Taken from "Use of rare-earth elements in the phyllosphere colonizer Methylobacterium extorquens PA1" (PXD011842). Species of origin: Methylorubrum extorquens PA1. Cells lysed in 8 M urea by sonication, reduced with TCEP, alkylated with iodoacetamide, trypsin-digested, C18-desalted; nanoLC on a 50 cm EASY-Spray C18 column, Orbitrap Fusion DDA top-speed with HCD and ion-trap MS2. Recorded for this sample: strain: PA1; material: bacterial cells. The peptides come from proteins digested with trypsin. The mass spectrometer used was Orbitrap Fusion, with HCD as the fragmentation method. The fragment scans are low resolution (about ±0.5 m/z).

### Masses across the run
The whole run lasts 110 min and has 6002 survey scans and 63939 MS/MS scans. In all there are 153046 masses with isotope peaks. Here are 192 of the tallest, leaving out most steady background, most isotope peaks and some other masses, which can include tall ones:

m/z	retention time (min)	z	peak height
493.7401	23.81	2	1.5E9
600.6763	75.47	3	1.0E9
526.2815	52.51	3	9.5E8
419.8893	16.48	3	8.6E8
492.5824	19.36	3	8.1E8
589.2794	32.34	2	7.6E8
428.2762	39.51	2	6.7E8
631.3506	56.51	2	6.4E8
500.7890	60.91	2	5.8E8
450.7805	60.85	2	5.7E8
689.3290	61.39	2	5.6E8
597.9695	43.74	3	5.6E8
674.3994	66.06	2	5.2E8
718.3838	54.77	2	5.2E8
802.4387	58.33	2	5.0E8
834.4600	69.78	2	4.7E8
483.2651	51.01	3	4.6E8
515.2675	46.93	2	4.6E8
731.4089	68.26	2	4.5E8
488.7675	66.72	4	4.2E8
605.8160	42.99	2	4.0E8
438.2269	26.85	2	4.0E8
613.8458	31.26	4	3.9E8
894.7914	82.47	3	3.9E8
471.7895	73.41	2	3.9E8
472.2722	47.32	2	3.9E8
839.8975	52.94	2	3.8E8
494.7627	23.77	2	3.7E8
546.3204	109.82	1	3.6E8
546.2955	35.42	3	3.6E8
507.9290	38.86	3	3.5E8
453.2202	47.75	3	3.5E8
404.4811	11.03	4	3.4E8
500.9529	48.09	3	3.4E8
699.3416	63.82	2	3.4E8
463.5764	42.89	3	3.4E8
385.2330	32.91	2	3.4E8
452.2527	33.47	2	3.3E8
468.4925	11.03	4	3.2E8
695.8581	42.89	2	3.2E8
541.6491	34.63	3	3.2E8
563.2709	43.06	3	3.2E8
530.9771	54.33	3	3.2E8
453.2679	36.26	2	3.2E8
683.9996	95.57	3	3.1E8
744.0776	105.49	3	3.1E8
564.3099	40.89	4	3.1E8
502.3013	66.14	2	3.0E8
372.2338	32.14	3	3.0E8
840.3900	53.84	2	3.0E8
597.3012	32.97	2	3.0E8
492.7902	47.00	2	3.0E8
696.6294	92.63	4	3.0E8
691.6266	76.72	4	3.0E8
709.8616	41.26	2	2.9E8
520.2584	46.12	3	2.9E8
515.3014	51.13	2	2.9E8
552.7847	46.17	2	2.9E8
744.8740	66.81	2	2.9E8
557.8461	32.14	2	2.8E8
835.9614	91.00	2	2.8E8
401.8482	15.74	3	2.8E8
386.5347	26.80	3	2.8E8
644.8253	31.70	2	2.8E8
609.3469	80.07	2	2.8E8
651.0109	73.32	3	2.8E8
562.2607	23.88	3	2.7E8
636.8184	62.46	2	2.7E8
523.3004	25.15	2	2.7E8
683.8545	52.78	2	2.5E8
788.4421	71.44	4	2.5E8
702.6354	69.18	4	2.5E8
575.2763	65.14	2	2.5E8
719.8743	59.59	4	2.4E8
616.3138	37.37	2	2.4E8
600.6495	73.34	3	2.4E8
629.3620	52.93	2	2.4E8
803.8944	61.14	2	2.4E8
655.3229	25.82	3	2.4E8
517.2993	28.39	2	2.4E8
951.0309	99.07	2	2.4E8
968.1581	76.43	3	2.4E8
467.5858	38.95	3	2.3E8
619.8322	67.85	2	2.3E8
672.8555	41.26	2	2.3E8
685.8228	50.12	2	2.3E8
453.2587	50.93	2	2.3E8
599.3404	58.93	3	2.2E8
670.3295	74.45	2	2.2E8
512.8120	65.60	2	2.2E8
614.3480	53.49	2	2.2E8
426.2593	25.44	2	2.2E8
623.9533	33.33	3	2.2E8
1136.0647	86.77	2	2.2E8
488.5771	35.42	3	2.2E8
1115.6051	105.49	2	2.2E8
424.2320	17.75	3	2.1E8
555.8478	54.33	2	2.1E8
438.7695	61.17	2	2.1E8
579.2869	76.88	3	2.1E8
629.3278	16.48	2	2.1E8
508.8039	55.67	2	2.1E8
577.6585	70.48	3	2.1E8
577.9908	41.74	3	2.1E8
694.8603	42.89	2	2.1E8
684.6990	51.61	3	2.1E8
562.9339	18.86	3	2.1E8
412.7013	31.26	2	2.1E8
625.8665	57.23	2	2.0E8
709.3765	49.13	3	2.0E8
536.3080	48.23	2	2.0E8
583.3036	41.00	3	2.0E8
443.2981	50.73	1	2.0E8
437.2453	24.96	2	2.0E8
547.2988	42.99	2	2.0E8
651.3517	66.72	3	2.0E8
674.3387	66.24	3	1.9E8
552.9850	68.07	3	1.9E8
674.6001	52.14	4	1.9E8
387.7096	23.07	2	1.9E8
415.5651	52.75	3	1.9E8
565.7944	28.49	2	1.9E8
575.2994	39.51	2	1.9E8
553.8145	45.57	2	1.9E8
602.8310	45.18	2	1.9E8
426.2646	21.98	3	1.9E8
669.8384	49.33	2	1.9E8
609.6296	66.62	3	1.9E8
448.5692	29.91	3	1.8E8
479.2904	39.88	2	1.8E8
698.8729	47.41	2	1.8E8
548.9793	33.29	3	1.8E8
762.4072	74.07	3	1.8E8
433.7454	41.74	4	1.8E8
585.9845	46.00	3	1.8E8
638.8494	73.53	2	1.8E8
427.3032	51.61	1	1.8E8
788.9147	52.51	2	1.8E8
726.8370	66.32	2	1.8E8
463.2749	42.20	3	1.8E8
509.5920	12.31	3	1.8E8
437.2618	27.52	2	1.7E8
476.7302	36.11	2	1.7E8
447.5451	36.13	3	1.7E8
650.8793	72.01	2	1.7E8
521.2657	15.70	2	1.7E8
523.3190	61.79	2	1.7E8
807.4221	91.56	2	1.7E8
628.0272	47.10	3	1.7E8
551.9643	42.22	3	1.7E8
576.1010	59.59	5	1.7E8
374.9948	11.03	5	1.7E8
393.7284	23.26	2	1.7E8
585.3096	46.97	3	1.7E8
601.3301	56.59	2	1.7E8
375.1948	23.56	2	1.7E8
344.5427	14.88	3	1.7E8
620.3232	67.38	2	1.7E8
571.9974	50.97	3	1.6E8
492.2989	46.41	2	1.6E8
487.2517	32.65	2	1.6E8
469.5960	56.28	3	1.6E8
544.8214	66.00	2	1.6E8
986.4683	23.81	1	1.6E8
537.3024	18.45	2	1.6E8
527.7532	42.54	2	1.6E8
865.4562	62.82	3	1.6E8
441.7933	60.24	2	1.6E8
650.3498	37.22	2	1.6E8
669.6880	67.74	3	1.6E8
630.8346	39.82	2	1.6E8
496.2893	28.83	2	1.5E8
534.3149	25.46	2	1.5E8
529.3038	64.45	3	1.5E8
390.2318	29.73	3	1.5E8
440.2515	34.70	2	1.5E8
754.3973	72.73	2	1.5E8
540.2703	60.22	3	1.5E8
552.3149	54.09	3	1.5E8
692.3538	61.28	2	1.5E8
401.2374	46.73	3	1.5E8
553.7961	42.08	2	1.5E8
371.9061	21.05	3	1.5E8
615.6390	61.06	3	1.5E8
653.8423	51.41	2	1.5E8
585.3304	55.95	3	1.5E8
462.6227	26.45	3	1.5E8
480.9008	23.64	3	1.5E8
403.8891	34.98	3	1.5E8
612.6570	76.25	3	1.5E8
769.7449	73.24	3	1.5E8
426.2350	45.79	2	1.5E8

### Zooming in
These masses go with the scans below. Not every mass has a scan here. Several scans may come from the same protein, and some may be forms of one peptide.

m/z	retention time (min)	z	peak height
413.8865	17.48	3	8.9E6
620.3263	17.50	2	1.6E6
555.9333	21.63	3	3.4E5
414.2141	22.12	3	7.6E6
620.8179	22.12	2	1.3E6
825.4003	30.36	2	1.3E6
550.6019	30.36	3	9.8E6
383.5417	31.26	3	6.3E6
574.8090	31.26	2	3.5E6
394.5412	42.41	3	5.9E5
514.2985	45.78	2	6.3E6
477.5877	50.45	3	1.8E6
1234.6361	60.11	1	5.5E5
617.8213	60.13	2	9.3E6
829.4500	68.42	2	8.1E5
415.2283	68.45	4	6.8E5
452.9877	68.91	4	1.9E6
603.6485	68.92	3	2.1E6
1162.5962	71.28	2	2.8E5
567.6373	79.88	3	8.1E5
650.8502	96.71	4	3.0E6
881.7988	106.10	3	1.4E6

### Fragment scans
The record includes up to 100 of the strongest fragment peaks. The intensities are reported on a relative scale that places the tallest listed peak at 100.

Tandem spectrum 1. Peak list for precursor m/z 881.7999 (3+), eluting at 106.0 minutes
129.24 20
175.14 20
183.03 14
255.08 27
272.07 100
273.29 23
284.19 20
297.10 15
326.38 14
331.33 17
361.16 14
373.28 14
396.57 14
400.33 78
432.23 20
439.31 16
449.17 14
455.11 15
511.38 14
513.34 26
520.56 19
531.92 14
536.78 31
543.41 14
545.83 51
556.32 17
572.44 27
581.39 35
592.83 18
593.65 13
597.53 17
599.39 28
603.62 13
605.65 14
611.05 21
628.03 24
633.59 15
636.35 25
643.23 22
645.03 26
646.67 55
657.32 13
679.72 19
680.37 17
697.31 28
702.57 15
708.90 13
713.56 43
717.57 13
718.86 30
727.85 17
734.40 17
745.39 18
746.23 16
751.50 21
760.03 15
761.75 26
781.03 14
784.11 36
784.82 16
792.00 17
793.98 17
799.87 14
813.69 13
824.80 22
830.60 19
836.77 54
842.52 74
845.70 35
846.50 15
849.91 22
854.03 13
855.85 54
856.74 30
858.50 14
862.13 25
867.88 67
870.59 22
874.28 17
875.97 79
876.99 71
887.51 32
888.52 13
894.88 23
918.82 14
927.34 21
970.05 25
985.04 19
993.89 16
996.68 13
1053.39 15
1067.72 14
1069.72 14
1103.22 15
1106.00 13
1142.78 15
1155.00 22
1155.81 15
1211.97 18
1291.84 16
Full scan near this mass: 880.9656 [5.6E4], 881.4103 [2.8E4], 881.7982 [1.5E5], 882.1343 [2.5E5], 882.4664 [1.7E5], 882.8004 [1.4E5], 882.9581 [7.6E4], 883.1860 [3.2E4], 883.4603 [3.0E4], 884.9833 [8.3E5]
Matches: {"[Carbamyl]-TLDHGLVMELAEHAEVPVINALTK": "50%"}
Protein: Ornithine carbamoyltransferase (argF, A0AAX3WCY3, Methylorubrum extorquens), if the peptide is right
Marked peaks: 361.16 is y3; 432.23 is y4; 1291.84 is y12; 646.67 is y12^2; 867.88 is y16^2; 1067.72 is y20^2; 373.28 is b3; 284.19 is b5^2; 680.37 is b6; 745.39 is b13^2; 781.03 is b14^2; 845.70 is b15^2; 894.88 is b16^2; 875.97 is parent-18^3

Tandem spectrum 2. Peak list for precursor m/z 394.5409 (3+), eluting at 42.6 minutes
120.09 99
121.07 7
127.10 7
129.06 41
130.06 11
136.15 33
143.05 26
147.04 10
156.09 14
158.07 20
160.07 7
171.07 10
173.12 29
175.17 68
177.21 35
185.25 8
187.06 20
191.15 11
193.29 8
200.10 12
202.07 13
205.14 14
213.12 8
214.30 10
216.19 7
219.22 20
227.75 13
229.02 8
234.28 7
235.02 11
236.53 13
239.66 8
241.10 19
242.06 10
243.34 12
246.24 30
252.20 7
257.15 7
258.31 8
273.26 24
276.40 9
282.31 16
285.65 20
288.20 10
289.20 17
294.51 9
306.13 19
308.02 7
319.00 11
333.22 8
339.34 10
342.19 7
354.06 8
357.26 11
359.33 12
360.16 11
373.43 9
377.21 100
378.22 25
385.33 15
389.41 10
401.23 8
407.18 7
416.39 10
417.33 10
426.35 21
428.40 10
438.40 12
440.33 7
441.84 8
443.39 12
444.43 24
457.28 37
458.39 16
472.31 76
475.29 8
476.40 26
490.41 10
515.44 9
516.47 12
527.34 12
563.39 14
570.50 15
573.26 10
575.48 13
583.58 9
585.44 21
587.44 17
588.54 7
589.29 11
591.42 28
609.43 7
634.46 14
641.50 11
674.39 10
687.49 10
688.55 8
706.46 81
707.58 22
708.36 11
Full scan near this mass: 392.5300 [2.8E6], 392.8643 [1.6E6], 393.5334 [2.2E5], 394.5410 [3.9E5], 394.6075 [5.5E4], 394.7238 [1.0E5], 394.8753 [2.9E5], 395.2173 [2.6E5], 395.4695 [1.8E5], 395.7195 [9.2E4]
Matches: {"TRVSFDVAMR": "95%"}
Protein: Ornithine carbamoyltransferase (argF, A0AAX3WCY3, Methylorubrum extorquens)
Marked peaks: 175.17 is y1; 377.21 is y3; 476.40 is y4; 258.31 is b2; 357.26 is b3; 444.43 is b4; 706.46 is b6; 289.20 is y2-17; 339.34 is b3-18; 426.35 is b4-18; 591.42 is y5 or b5; 120.09 is immonium F; 378.22 is y3 M+1; 707.58 is b6 M+1

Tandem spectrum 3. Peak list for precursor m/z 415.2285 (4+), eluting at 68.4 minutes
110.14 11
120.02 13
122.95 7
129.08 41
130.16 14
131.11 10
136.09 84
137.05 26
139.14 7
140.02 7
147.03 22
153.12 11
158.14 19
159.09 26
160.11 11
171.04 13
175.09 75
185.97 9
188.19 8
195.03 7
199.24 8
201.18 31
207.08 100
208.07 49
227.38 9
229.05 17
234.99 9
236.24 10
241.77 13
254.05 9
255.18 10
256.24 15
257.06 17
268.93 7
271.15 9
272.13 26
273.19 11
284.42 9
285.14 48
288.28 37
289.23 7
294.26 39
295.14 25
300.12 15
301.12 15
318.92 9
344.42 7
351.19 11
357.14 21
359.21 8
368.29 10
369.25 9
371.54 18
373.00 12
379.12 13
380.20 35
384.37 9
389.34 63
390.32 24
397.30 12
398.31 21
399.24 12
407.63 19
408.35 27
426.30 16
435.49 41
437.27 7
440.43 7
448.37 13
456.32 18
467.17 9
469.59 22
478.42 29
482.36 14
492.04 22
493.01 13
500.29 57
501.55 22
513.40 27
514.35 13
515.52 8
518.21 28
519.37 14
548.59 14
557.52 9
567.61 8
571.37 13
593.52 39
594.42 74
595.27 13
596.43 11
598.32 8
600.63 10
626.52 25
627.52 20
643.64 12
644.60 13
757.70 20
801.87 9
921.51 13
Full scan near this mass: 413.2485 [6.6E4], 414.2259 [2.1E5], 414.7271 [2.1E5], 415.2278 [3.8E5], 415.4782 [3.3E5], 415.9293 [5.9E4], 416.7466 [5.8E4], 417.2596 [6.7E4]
Matches: {"HFLDLKDLSAETLR": "99%"}
Protein: Ornithine carbamoyltransferase (argF, A0AAX3WCY3, Methylorubrum extorquens)
Marked peaks: 175.09 is y1; 288.28 is y2; 389.34 is y3; 518.21 is y4; 285.14 is b2; 398.31 is b3; 513.40 is b4; 435.49 is b7^2; 492.04 is b8^2; 380.20 is b3-18; 626.52 is b5 or b11-18^2; 110.14 is immonium H; 120.02 is immonium F

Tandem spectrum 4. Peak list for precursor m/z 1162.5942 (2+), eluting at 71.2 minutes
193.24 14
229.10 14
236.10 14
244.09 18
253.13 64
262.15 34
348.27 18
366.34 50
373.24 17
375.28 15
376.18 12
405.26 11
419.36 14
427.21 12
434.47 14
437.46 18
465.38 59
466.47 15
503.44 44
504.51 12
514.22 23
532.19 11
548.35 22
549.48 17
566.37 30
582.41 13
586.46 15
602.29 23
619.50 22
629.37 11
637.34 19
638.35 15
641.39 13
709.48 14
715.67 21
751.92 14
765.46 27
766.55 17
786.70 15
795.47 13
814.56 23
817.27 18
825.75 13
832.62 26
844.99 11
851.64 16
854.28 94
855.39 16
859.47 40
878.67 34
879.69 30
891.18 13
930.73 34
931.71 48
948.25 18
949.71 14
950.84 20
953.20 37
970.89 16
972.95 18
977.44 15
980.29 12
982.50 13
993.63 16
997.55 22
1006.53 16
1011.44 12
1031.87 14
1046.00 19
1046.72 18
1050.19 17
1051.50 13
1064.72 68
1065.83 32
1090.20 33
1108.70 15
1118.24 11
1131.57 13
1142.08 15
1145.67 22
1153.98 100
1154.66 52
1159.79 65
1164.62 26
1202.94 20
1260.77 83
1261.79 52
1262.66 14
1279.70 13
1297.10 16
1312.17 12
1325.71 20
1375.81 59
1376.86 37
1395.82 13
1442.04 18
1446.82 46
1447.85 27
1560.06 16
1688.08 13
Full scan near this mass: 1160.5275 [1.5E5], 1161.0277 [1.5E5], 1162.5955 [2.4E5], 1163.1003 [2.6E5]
Matches: {"HDIVTAQLADGSADAGSIVQLSR": "99%"}
Protein: Peptide chain release factor 1 (prfA, A9W1A4, Methylorubrum extorquens)
Marked peaks: 262.15 is y2; 375.28 is y3; 503.44 is y4; 715.67 is y6; 859.47 is y8; 930.73 is y9; 1260.77 is y13; 1375.81 is y14; 1446.82 is y15; 1560.06 is y16; 1688.08 is y17; 980.29 is y20^2; 253.13 is b2; 366.34 is b3; 465.38 is b4; 566.37 is b5; 637.34 is b6; 765.46 is b7; 878.67 is b8; 949.71 is b9; 1064.72 is b10; 1279.70 is b13; 348.27 is b3-18; 548.35 is b5-18; 619.50 is b6-18; 931.71 is b9-18; 1046.72 is b10-18; 437.46 is a4; 602.29 is y5 or y12^2; 1153.98 is parent-18^2; 466.47 is b4 M+1; 504.51 is y4 M+1; 766.55 is b7 M+1; 1065.83 is b10 M+1; 1261.79 is y13 M+1; 1376.86 is y14 M+1

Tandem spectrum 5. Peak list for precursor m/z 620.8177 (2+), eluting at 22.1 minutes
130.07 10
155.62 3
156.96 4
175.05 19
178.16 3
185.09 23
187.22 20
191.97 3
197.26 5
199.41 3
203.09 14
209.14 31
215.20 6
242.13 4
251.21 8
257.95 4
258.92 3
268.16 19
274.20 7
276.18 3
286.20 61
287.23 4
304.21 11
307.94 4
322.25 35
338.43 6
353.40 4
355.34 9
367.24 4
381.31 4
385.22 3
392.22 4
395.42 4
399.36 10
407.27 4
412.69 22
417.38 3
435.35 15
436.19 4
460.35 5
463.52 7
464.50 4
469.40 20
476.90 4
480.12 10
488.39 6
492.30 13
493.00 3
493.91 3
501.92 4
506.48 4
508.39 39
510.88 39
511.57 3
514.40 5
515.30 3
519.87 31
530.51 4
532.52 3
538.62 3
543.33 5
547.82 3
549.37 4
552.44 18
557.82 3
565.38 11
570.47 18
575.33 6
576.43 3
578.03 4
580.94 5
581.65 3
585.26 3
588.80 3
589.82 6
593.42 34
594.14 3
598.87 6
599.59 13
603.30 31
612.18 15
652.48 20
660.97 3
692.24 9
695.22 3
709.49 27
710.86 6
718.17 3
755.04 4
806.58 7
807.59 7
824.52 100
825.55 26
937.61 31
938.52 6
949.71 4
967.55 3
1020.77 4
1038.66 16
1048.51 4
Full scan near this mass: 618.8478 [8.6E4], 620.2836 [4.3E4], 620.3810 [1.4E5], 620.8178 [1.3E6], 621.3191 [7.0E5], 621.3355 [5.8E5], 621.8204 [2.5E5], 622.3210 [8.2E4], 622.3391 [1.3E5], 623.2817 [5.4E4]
Matches: {"TTTLN[Deamidated]GSGPHVR": "99%"}
Protein: Ornithine carbamoyltransferase (argF, A0AAX3WCY3, Methylorubrum extorquens)
Marked peaks: 274.20 is y2; 508.39 is y4; 565.38 is y5; 652.48 is y6; 709.49 is y7; 355.34 is y7^2; 824.52 is y8; 937.61 is y9; 469.40 is y9^2; 1038.66 is y10; 519.87 is y10^2; 570.47 is y11^2; 203.09 is b2; 304.21 is b3; 417.38 is b4; 967.55 is b10; 806.58 is y8-18; 510.88 is y10-18^2; 185.09 is b2-18; 286.20 is b3-18; 399.36 is b4-18; 514.40 is b5-18; 276.18 is a3; 612.18 is parent-18^2; 825.55 is y8 M+1; 938.52 is y9 M+1

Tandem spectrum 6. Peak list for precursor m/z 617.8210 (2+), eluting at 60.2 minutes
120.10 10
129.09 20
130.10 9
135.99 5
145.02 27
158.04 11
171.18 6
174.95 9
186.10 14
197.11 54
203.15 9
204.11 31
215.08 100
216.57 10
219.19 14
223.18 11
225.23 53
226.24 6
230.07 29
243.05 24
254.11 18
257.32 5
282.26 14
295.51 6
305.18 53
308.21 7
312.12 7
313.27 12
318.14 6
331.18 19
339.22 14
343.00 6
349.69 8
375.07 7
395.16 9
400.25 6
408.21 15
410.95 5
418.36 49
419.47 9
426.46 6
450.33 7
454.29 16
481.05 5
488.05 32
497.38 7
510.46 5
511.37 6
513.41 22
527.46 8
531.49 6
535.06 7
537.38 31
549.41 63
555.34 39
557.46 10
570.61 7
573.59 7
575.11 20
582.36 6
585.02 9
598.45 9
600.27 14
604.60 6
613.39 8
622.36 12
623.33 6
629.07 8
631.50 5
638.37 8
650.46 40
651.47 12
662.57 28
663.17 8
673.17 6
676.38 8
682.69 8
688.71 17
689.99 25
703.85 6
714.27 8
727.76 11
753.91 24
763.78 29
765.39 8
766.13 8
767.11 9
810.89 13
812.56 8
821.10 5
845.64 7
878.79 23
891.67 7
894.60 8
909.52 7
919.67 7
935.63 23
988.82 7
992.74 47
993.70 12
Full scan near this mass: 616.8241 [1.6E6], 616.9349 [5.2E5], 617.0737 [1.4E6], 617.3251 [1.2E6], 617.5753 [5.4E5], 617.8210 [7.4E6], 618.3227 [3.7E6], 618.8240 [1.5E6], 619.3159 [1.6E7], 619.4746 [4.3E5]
Matches: {"ELGGDTLMLTGK": "99%"}
Protein: Ornithine carbamoyltransferase (argF, A0AAX3WCY3, Methylorubrum extorquens)
Marked peaks: 204.11 is y2; 305.18 is y3; 418.36 is y4; 549.41 is y5; 662.57 is y6; 763.78 is y7; 878.79 is y8; 935.63 is y9; 992.74 is y10; 243.05 is b2; 531.49 is y5-18; 225.23 is b2-18; 282.26 is b3-18; 339.22 is b4-18; 454.29 is b5-18; 555.34 is b6-18; 215.08 is a2; 419.47 is y4 M+1; 993.70 is y10 M+1

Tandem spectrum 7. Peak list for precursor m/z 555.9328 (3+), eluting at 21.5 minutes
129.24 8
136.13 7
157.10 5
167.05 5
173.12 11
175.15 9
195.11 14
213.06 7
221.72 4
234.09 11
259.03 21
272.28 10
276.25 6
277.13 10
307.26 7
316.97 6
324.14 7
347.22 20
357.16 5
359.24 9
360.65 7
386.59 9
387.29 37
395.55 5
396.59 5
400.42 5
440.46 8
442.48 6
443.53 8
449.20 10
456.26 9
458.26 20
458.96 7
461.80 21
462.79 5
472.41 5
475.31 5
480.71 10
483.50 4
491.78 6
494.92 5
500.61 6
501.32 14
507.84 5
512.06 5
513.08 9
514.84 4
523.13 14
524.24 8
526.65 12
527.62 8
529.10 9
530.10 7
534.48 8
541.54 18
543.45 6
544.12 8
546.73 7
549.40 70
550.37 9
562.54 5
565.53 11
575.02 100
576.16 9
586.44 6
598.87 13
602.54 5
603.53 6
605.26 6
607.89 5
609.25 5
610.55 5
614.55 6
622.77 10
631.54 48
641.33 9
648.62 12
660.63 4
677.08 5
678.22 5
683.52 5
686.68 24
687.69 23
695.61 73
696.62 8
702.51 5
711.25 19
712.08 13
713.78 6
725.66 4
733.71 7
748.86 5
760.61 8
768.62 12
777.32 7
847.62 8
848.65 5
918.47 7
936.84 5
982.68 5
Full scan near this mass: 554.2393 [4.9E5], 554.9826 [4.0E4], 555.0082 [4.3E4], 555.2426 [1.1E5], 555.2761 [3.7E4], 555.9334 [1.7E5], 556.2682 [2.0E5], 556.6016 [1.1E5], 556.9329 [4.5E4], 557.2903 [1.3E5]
Matches: {"EM[Oxidation]QLGRGETVSDTAR": "99%"}
Protein: Ornithine carbamoyltransferase (argF, A0AAX3WCY3, Methylorubrum extorquens)
Marked peaks: 175.15 is y1; 347.22 is y3; 549.40 is y5; 575.02 is y11^2; 631.54 is y12^2; 695.61 is y13^2; 513.08 is y14^3; 277.13 is b2; 711.25 is b13^2; 259.03 is b2-18; 387.29 is b3-18; 550.37 is y5 M+1

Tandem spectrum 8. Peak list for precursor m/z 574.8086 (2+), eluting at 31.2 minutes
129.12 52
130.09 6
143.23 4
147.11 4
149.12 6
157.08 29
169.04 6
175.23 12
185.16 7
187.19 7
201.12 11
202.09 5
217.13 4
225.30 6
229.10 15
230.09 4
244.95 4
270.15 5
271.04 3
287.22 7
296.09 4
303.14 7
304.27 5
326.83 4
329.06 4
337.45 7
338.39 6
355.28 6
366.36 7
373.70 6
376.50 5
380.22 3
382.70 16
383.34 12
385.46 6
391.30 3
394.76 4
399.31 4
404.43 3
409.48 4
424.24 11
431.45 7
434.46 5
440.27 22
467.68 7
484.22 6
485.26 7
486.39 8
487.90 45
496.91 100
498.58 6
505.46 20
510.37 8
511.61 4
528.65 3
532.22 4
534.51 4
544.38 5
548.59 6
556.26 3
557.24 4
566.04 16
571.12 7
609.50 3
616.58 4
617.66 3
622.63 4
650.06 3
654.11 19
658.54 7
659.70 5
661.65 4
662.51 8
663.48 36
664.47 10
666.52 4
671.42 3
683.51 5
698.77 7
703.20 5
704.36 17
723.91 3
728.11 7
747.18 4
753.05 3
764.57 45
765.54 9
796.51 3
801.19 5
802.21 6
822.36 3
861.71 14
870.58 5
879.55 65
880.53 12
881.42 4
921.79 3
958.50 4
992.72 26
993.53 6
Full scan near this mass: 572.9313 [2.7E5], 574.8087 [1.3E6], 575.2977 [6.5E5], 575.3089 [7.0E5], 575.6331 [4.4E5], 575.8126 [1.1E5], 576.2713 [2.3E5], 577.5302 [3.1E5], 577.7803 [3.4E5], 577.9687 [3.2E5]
Matches: {"GVLDTSAAMKR": "99%"}
Protein: Ornithine carbamoyltransferase (argF, A0AAX3WCY3, Methylorubrum extorquens)
Marked peaks: 175.23 is y1; 434.46 is y3; 505.46 is y4; 663.48 is y6; 764.57 is y7; 382.70 is y7^2; 879.55 is y8; 440.27 is y8^2; 992.72 is y9; 496.91 is y9^2; 157.08 is b2; 270.15 is b3; 486.39 is b5; 129.12 is a2; 487.90 is b10^2 or y9-18^2; 566.04 is parent-18^2; 664.47 is y6 M+1; 765.54 is y7 M+1; 880.53 is y8 M+1; 993.53 is y9 M+1

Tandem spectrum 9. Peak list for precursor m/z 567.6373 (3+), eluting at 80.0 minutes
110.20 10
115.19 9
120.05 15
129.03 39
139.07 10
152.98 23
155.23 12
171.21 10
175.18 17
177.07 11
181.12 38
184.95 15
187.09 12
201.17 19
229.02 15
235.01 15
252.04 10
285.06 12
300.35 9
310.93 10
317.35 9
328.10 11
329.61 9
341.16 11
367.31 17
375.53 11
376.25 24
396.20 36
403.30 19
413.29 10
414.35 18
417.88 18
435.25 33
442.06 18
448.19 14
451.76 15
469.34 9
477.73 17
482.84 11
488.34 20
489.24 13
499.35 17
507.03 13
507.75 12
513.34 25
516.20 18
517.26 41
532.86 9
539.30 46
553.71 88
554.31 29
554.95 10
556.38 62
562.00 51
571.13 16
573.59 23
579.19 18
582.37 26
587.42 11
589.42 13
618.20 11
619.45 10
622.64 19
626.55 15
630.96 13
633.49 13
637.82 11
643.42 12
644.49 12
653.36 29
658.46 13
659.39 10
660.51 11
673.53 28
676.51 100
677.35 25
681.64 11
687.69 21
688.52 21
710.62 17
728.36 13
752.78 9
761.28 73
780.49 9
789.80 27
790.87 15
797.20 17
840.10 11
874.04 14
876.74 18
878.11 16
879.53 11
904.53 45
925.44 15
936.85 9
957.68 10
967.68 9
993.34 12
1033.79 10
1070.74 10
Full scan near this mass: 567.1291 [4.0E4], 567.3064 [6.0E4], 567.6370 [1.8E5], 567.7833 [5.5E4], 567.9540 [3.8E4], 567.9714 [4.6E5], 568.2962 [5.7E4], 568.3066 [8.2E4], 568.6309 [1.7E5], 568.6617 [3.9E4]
Relative to scan 3, this peptide measures about 43.01 Da heavier. The peaks in common include scan 3's y1. Shifted by that mass, divided by the ion's charge: that scan's b4 to 556.38, b8^2 to 513.34.
Matches: {"[Carbamyl]-HFLDLKDLSAETLR": "90%"}
Protein: Ornithine carbamoyltransferase (argF, A0AAX3WCY3, Methylorubrum extorquens)
Marked peaks: 175.18 is y1; 589.42 is y5; 676.51 is y6; 904.53 is y8; 517.26 is y9^2; 573.59 is y10^2; 630.96 is y11^2; 687.69 is y12^2; 761.28 is y13^2; 181.12 is b1; 556.38 is b4; 513.34 is b8^2; 658.46 is y6-18; 780.49 is b6-17; 413.29 is a3; 562.00 is parent-18^3; 110.20 is immonium H; 677.35 is y6 M+1

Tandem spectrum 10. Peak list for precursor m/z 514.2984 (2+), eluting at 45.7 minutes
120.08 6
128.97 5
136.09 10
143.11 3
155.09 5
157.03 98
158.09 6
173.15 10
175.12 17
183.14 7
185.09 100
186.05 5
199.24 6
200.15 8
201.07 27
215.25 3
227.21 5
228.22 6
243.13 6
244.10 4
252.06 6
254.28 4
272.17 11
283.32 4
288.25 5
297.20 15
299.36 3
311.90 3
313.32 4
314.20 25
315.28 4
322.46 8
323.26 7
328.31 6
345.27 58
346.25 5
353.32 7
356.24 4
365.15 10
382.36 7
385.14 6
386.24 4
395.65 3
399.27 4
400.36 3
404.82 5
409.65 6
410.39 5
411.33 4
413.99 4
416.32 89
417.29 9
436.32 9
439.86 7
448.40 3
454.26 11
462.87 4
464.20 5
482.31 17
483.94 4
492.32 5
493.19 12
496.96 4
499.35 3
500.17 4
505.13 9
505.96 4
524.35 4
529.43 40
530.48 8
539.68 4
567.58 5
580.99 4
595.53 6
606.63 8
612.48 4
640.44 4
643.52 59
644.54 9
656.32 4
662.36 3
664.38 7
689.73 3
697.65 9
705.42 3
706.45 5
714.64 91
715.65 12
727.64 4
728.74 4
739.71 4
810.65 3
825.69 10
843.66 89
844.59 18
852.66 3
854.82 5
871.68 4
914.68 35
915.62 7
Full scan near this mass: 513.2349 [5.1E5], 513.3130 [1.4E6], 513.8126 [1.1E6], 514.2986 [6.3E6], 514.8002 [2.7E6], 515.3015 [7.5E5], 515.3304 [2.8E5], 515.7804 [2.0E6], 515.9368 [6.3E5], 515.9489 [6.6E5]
Matches: {"LAEANLAGIR": "99%"}
Protein: Peptide chain release factor 1 (prfA, A9W1A4, Methylorubrum extorquens)
Marked peaks: 175.12 is y1; 288.25 is y2; 345.27 is y3; 416.32 is y4; 529.43 is y5; 643.52 is y6; 714.64 is y7; 843.66 is y8; 914.68 is y9; 185.09 is b2; 314.20 is b3; 385.14 is b4; 499.35 is b5; 612.48 is b6; 328.31 is y3-17; 482.31 is b5-17; 157.03 is a2 or y1-18; 505.13 is parent-18^2; 417.29 is y4 M+1; 530.48 is y5 M+1; 644.54 is y6 M+1; 715.65 is y7 M+1; 844.59 is y8 M+1; 915.62 is y9 M+1

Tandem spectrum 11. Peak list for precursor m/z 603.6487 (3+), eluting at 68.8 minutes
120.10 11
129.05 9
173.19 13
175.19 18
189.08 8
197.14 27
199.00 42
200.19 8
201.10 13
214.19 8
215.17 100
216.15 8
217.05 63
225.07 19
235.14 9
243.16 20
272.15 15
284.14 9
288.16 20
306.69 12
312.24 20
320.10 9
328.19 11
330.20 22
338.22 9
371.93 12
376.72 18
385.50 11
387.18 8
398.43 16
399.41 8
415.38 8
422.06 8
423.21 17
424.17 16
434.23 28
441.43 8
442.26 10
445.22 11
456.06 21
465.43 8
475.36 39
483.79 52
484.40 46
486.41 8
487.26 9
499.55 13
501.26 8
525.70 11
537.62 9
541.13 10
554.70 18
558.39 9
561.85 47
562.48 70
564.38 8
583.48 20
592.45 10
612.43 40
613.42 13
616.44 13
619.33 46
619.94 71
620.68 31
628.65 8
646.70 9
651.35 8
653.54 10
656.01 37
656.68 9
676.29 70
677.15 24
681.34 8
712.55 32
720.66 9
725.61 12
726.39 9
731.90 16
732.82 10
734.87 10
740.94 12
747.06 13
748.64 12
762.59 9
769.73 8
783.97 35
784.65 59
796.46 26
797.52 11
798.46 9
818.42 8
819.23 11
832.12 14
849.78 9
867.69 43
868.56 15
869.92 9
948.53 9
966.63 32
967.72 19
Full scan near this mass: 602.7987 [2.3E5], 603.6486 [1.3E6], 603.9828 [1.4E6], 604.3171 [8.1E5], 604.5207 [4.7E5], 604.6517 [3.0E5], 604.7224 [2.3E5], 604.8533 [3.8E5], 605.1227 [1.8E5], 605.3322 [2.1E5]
Matches: {"ELSELDGVVAAIHHYR": "99%"}
Protein: Peptide chain release factor 1 (prfA, A9W1A4, Methylorubrum extorquens)
Marked peaks: 175.19 is y1; 338.22 is y2; 475.36 is y3; 612.43 is y4; 725.61 is y5; 796.46 is y6; 867.69 is y7; 966.63 is y8; 483.79 is y8^2; 561.85 is y10^2; 619.33 is y11^2; 676.29 is y12^2; 783.97 is y14^2; 243.16 is b2; 330.20 is b3; 312.24 is b3-18; 441.43 is b4-18; 215.17 is a2; 613.42 is y4 M+1; 797.52 is y6 M+1; 868.56 is y7 M+1; 967.72 is y8 M+1

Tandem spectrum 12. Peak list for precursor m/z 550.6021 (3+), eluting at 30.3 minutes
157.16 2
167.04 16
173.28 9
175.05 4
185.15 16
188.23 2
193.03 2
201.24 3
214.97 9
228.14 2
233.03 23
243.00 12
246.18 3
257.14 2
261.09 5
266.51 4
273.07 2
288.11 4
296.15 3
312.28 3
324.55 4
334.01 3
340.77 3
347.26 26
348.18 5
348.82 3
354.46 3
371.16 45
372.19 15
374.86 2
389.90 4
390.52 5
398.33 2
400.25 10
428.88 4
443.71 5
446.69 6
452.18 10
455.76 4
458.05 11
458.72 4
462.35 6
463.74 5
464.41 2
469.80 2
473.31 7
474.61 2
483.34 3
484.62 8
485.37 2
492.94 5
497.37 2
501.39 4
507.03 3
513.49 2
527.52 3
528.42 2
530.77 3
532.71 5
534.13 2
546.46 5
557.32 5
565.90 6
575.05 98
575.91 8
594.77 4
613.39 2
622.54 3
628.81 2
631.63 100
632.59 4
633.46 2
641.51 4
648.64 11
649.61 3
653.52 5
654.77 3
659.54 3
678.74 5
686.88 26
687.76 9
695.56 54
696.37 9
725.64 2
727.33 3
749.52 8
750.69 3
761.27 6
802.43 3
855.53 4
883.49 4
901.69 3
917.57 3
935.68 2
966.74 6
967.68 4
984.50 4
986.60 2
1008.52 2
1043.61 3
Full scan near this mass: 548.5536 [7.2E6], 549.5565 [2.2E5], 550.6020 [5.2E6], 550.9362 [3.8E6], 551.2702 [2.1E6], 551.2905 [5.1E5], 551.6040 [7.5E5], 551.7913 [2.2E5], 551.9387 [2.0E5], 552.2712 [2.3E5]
Relative to scan 7, the neutral mass is about 15.99 Da lighter. Recurring here: that scan's y3, y11^2, y12^2 and y13^2.
Matches: {"EMQLGRGETVSDTAR": "99%"}
Protein: Ornithine carbamoyltransferase (argF, A0AAX3WCY3, Methylorubrum extorquens)
Marked peaks: 246.18 is y2; 347.26 is y3; 462.35 is y4; 648.64 is y6; 749.52 is y7; 935.68 is y9; 575.05 is y11^2; 631.63 is y12^2; 695.56 is y13^2; 371.16 is b3-18; 233.03 is a2; 372.19 is b3-18 M+1; 649.61 is y6 M+1; 750.69 is y7 M+1

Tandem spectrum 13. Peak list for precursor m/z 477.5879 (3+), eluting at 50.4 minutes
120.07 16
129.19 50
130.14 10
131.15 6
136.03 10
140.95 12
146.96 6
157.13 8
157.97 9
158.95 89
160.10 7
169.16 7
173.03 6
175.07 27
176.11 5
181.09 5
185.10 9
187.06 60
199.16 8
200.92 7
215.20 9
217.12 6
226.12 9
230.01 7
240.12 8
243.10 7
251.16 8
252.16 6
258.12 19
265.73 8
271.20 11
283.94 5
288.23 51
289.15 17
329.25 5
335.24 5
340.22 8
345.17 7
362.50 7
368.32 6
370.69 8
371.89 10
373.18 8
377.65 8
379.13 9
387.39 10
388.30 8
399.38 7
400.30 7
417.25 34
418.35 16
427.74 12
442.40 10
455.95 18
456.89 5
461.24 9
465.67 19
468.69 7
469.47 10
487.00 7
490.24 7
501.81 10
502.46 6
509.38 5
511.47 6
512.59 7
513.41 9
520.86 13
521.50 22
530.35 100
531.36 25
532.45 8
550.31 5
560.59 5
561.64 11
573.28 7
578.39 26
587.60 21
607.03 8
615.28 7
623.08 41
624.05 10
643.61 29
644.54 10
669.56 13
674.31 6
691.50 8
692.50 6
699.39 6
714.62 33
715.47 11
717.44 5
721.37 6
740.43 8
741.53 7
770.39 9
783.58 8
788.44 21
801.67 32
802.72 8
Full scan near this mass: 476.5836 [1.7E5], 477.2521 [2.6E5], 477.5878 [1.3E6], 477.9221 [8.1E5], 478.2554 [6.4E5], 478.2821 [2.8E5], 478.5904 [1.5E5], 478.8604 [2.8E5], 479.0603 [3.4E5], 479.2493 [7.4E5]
Matches: {"DAADEKSAILEIR": "99%"}
Protein: Peptide chain release factor 1 (prfA, A9W1A4, Methylorubrum extorquens)
Marked peaks: 175.07 is y1; 288.23 is y2; 417.25 is y3; 530.35 is y4; 643.61 is y5; 714.62 is y6; 801.67 is y7; 465.67 is y8^2; 587.60 is y10^2; 623.08 is y11^2; 187.06 is b2; 258.12 is b3; 373.18 is b4; 717.44 is b7; 788.44 is b8; 157.13 is y1-18; 271.20 is y2-17; 158.95 is a2; 531.36 is y4 M+1; 644.54 is y5 M+1; 715.47 is y6 M+1; 802.72 is y7 M+1

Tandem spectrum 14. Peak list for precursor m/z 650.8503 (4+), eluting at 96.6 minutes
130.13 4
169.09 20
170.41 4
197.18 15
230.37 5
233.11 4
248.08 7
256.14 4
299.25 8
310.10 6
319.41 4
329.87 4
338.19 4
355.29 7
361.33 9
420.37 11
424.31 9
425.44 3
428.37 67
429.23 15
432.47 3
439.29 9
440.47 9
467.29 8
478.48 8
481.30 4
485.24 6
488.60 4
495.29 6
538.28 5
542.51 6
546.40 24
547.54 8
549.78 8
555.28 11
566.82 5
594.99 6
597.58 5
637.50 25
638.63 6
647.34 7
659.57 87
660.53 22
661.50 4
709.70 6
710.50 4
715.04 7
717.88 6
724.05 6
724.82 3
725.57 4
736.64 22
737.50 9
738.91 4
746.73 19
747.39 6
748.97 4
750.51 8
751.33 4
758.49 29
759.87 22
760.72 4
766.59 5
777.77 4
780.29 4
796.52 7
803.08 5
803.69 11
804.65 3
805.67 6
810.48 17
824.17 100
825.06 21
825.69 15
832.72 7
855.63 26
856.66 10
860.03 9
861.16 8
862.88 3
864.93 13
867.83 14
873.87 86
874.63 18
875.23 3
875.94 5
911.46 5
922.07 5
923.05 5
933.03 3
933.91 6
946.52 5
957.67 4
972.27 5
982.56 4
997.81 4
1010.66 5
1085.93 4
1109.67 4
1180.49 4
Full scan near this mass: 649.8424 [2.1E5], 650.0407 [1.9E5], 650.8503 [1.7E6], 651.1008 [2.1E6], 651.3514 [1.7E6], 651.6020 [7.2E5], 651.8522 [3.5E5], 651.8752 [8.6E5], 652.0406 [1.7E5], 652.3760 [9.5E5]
Matches: {"TLDHGLVMELAEHAEVPVINALTK": "99%"}
Protein: Ornithine carbamoyltransferase (argF, A0AAX3WCY3, Methylorubrum extorquens)
Marked peaks: 361.33 is y3; 432.47 is y4; 546.40 is y5; 659.57 is y6; 758.49 is y7; 855.63 is y8; 428.37 is y8^2; 746.73 is y14^2; 803.08 is y15^2; 867.83 is y16^2; 467.29 is b4; 637.50 is b6; 736.64 is b7; 1109.67 is b10; 555.28 is b10^2; 759.87 is b14^2; 824.17 is b15^2; 549.78 is b15^3; 873.87 is b16^2; 922.07 is b17^2; 197.18 is b2-18; 750.51 is b14-18^2; 439.29 is a4; 547.54 is y5 M+1; 638.63 is b6 M+1; 660.53 is y6 M+1; 737.50 is b7 M+1; 856.66 is y8 M+1

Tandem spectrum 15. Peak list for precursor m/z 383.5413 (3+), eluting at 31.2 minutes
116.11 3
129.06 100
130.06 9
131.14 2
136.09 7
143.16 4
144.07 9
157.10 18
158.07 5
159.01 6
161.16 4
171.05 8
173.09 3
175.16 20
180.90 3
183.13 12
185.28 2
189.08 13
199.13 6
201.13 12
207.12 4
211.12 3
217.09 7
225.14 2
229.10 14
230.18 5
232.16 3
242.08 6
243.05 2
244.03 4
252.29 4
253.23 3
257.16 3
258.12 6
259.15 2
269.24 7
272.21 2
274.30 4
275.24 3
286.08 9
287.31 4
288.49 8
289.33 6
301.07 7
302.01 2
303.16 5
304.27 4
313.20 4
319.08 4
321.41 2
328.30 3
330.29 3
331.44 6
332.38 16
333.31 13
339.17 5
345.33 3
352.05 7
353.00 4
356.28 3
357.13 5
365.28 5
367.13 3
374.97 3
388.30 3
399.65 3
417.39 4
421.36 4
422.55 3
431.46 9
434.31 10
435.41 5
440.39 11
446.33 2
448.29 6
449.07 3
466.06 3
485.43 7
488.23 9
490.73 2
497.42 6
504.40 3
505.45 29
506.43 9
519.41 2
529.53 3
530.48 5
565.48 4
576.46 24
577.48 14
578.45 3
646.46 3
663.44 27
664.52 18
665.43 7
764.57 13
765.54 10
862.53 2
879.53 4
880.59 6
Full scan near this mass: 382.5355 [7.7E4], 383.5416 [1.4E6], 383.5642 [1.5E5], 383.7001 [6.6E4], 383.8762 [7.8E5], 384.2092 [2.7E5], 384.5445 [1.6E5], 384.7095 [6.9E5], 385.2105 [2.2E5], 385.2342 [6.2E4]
The same neutral mass as scan 8, in a different charge state and at about the same time. Shared peaks include that scan's b2, y1, y3, y4, y6, y7, y8 and y8^2.
Matches: {"GVLDTSAAMKR": "99%"}
Protein: Ornithine carbamoyltransferase (argF, A0AAX3WCY3, Methylorubrum extorquens)
Marked peaks: 175.16 is y1; 434.31 is y3; 505.45 is y4; 576.46 is y5; 663.44 is y6; 332.38 is y6^2; 764.57 is y7; 879.53 is y8; 440.39 is y8^2; 157.10 is b2; 431.46 is y8-18^2; 129.06 is a2; 506.43 is y4 M+1

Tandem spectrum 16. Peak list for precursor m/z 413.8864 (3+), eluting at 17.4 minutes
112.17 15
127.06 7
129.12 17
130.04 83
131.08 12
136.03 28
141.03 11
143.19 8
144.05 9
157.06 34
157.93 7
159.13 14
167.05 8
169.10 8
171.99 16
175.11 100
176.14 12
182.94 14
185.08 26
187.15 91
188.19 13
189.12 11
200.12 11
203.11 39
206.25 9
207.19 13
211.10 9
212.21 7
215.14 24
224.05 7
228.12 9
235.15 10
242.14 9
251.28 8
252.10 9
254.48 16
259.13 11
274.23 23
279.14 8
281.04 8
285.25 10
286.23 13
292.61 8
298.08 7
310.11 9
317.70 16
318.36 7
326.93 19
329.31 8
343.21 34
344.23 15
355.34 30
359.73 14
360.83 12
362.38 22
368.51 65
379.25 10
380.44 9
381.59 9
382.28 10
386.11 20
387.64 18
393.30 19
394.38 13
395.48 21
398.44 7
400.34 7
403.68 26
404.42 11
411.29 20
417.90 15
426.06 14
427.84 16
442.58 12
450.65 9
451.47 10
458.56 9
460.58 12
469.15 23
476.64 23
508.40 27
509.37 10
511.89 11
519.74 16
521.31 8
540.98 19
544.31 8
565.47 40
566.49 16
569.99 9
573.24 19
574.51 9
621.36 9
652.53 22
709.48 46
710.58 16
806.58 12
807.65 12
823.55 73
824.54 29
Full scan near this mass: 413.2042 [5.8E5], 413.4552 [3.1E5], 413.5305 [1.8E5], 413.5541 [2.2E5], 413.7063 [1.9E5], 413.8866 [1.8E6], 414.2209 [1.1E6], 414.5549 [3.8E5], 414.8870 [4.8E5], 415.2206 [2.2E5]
Relative to scan 5, the neutral mass is about 0.98 Da lighter. Shared peaks include scan 5's b2, y2, y4, y5, y6, y7, y7^2 and y11^2.
Matches: {"TTTLNGSGPHVR": "99%"}
Protein: Ornithine carbamoyltransferase (argF, A0AAX3WCY3, Methylorubrum extorquens)
Marked peaks: 274.23 is y2; 411.29 is y3; 508.40 is y4; 565.47 is y5; 652.53 is y6; 326.93 is y6^2; 709.48 is y7; 355.34 is y7^2; 823.55 is y8; 569.99 is y11^2; 203.11 is b2; 393.30 is y3-18; 400.34 is b4-17; 175.11 is y1 or a2; 509.37 is y4 M+1; 566.49 is y5 M+1; 710.58 is y7 M+1; 824.54 is y8 M+1

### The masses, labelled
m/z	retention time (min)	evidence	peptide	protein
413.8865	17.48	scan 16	TTTLNGSGPHVR	argF
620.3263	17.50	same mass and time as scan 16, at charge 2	TTTLNGSGPHVR	argF
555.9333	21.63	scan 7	EM[Oxidation]QLGRGETVSDTAR	argF
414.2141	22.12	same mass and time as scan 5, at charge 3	TTTLN[Deamidated]GSGPHVR	argF
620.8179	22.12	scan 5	TTTLN[Deamidated]GSGPHVR	argF
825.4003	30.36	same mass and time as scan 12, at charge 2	EMQLGRGETVSDTAR	argF
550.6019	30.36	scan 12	EMQLGRGETVSDTAR	argF
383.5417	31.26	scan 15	GVLDTSAAMKR	argF
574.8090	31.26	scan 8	GVLDTSAAMKR	argF
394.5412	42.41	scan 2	TRVSFDVAMR	argF
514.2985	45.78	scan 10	LAEANLAGIR	prfA
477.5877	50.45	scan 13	DAADEKSAILEIR	prfA
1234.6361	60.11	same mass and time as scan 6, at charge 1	ELGGDTLMLTGK	argF
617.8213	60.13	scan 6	ELGGDTLMLTGK	argF
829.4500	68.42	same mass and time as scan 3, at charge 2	HFLDLKDLSAETLR	argF
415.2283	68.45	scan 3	HFLDLKDLSAETLR	argF
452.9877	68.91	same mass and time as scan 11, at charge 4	ELSELDGVVAAIHHYR	prfA
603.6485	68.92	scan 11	ELSELDGVVAAIHHYR	prfA
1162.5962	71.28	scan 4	HDIVTAQLADGSADAGSIVQLSR	prfA
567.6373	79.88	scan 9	[Carbamyl]-HFLDLKDLSAETLR	argF
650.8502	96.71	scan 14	TLDHGLVMELAEHAEVPVINALTK	argF
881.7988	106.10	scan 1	[Carbamyl]-TLDHGLVMELAEHAEVPVINALTK (only a guess)	argF, if the peptide is right

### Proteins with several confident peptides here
- Scans 2, 3, 5, 6, 7, 8, 9, 12, 14, 15 and 16: 7 peptides of Ornithine carbamoyltransferase (argF, A0AAX3WCY3, Methylorubrum extorquens). These scans cover residues 2-38, 67-103 and 116-139 of its 316 residues. Scan 1 may belong here too.
- Scans 4, 10, 11 and 13: 4 peptides of Peptide chain release factor 1 (prfA, A9W1A4, Methylorubrum extorquens). These scans cover residues 16-64 and 106-118 of its 361 residues.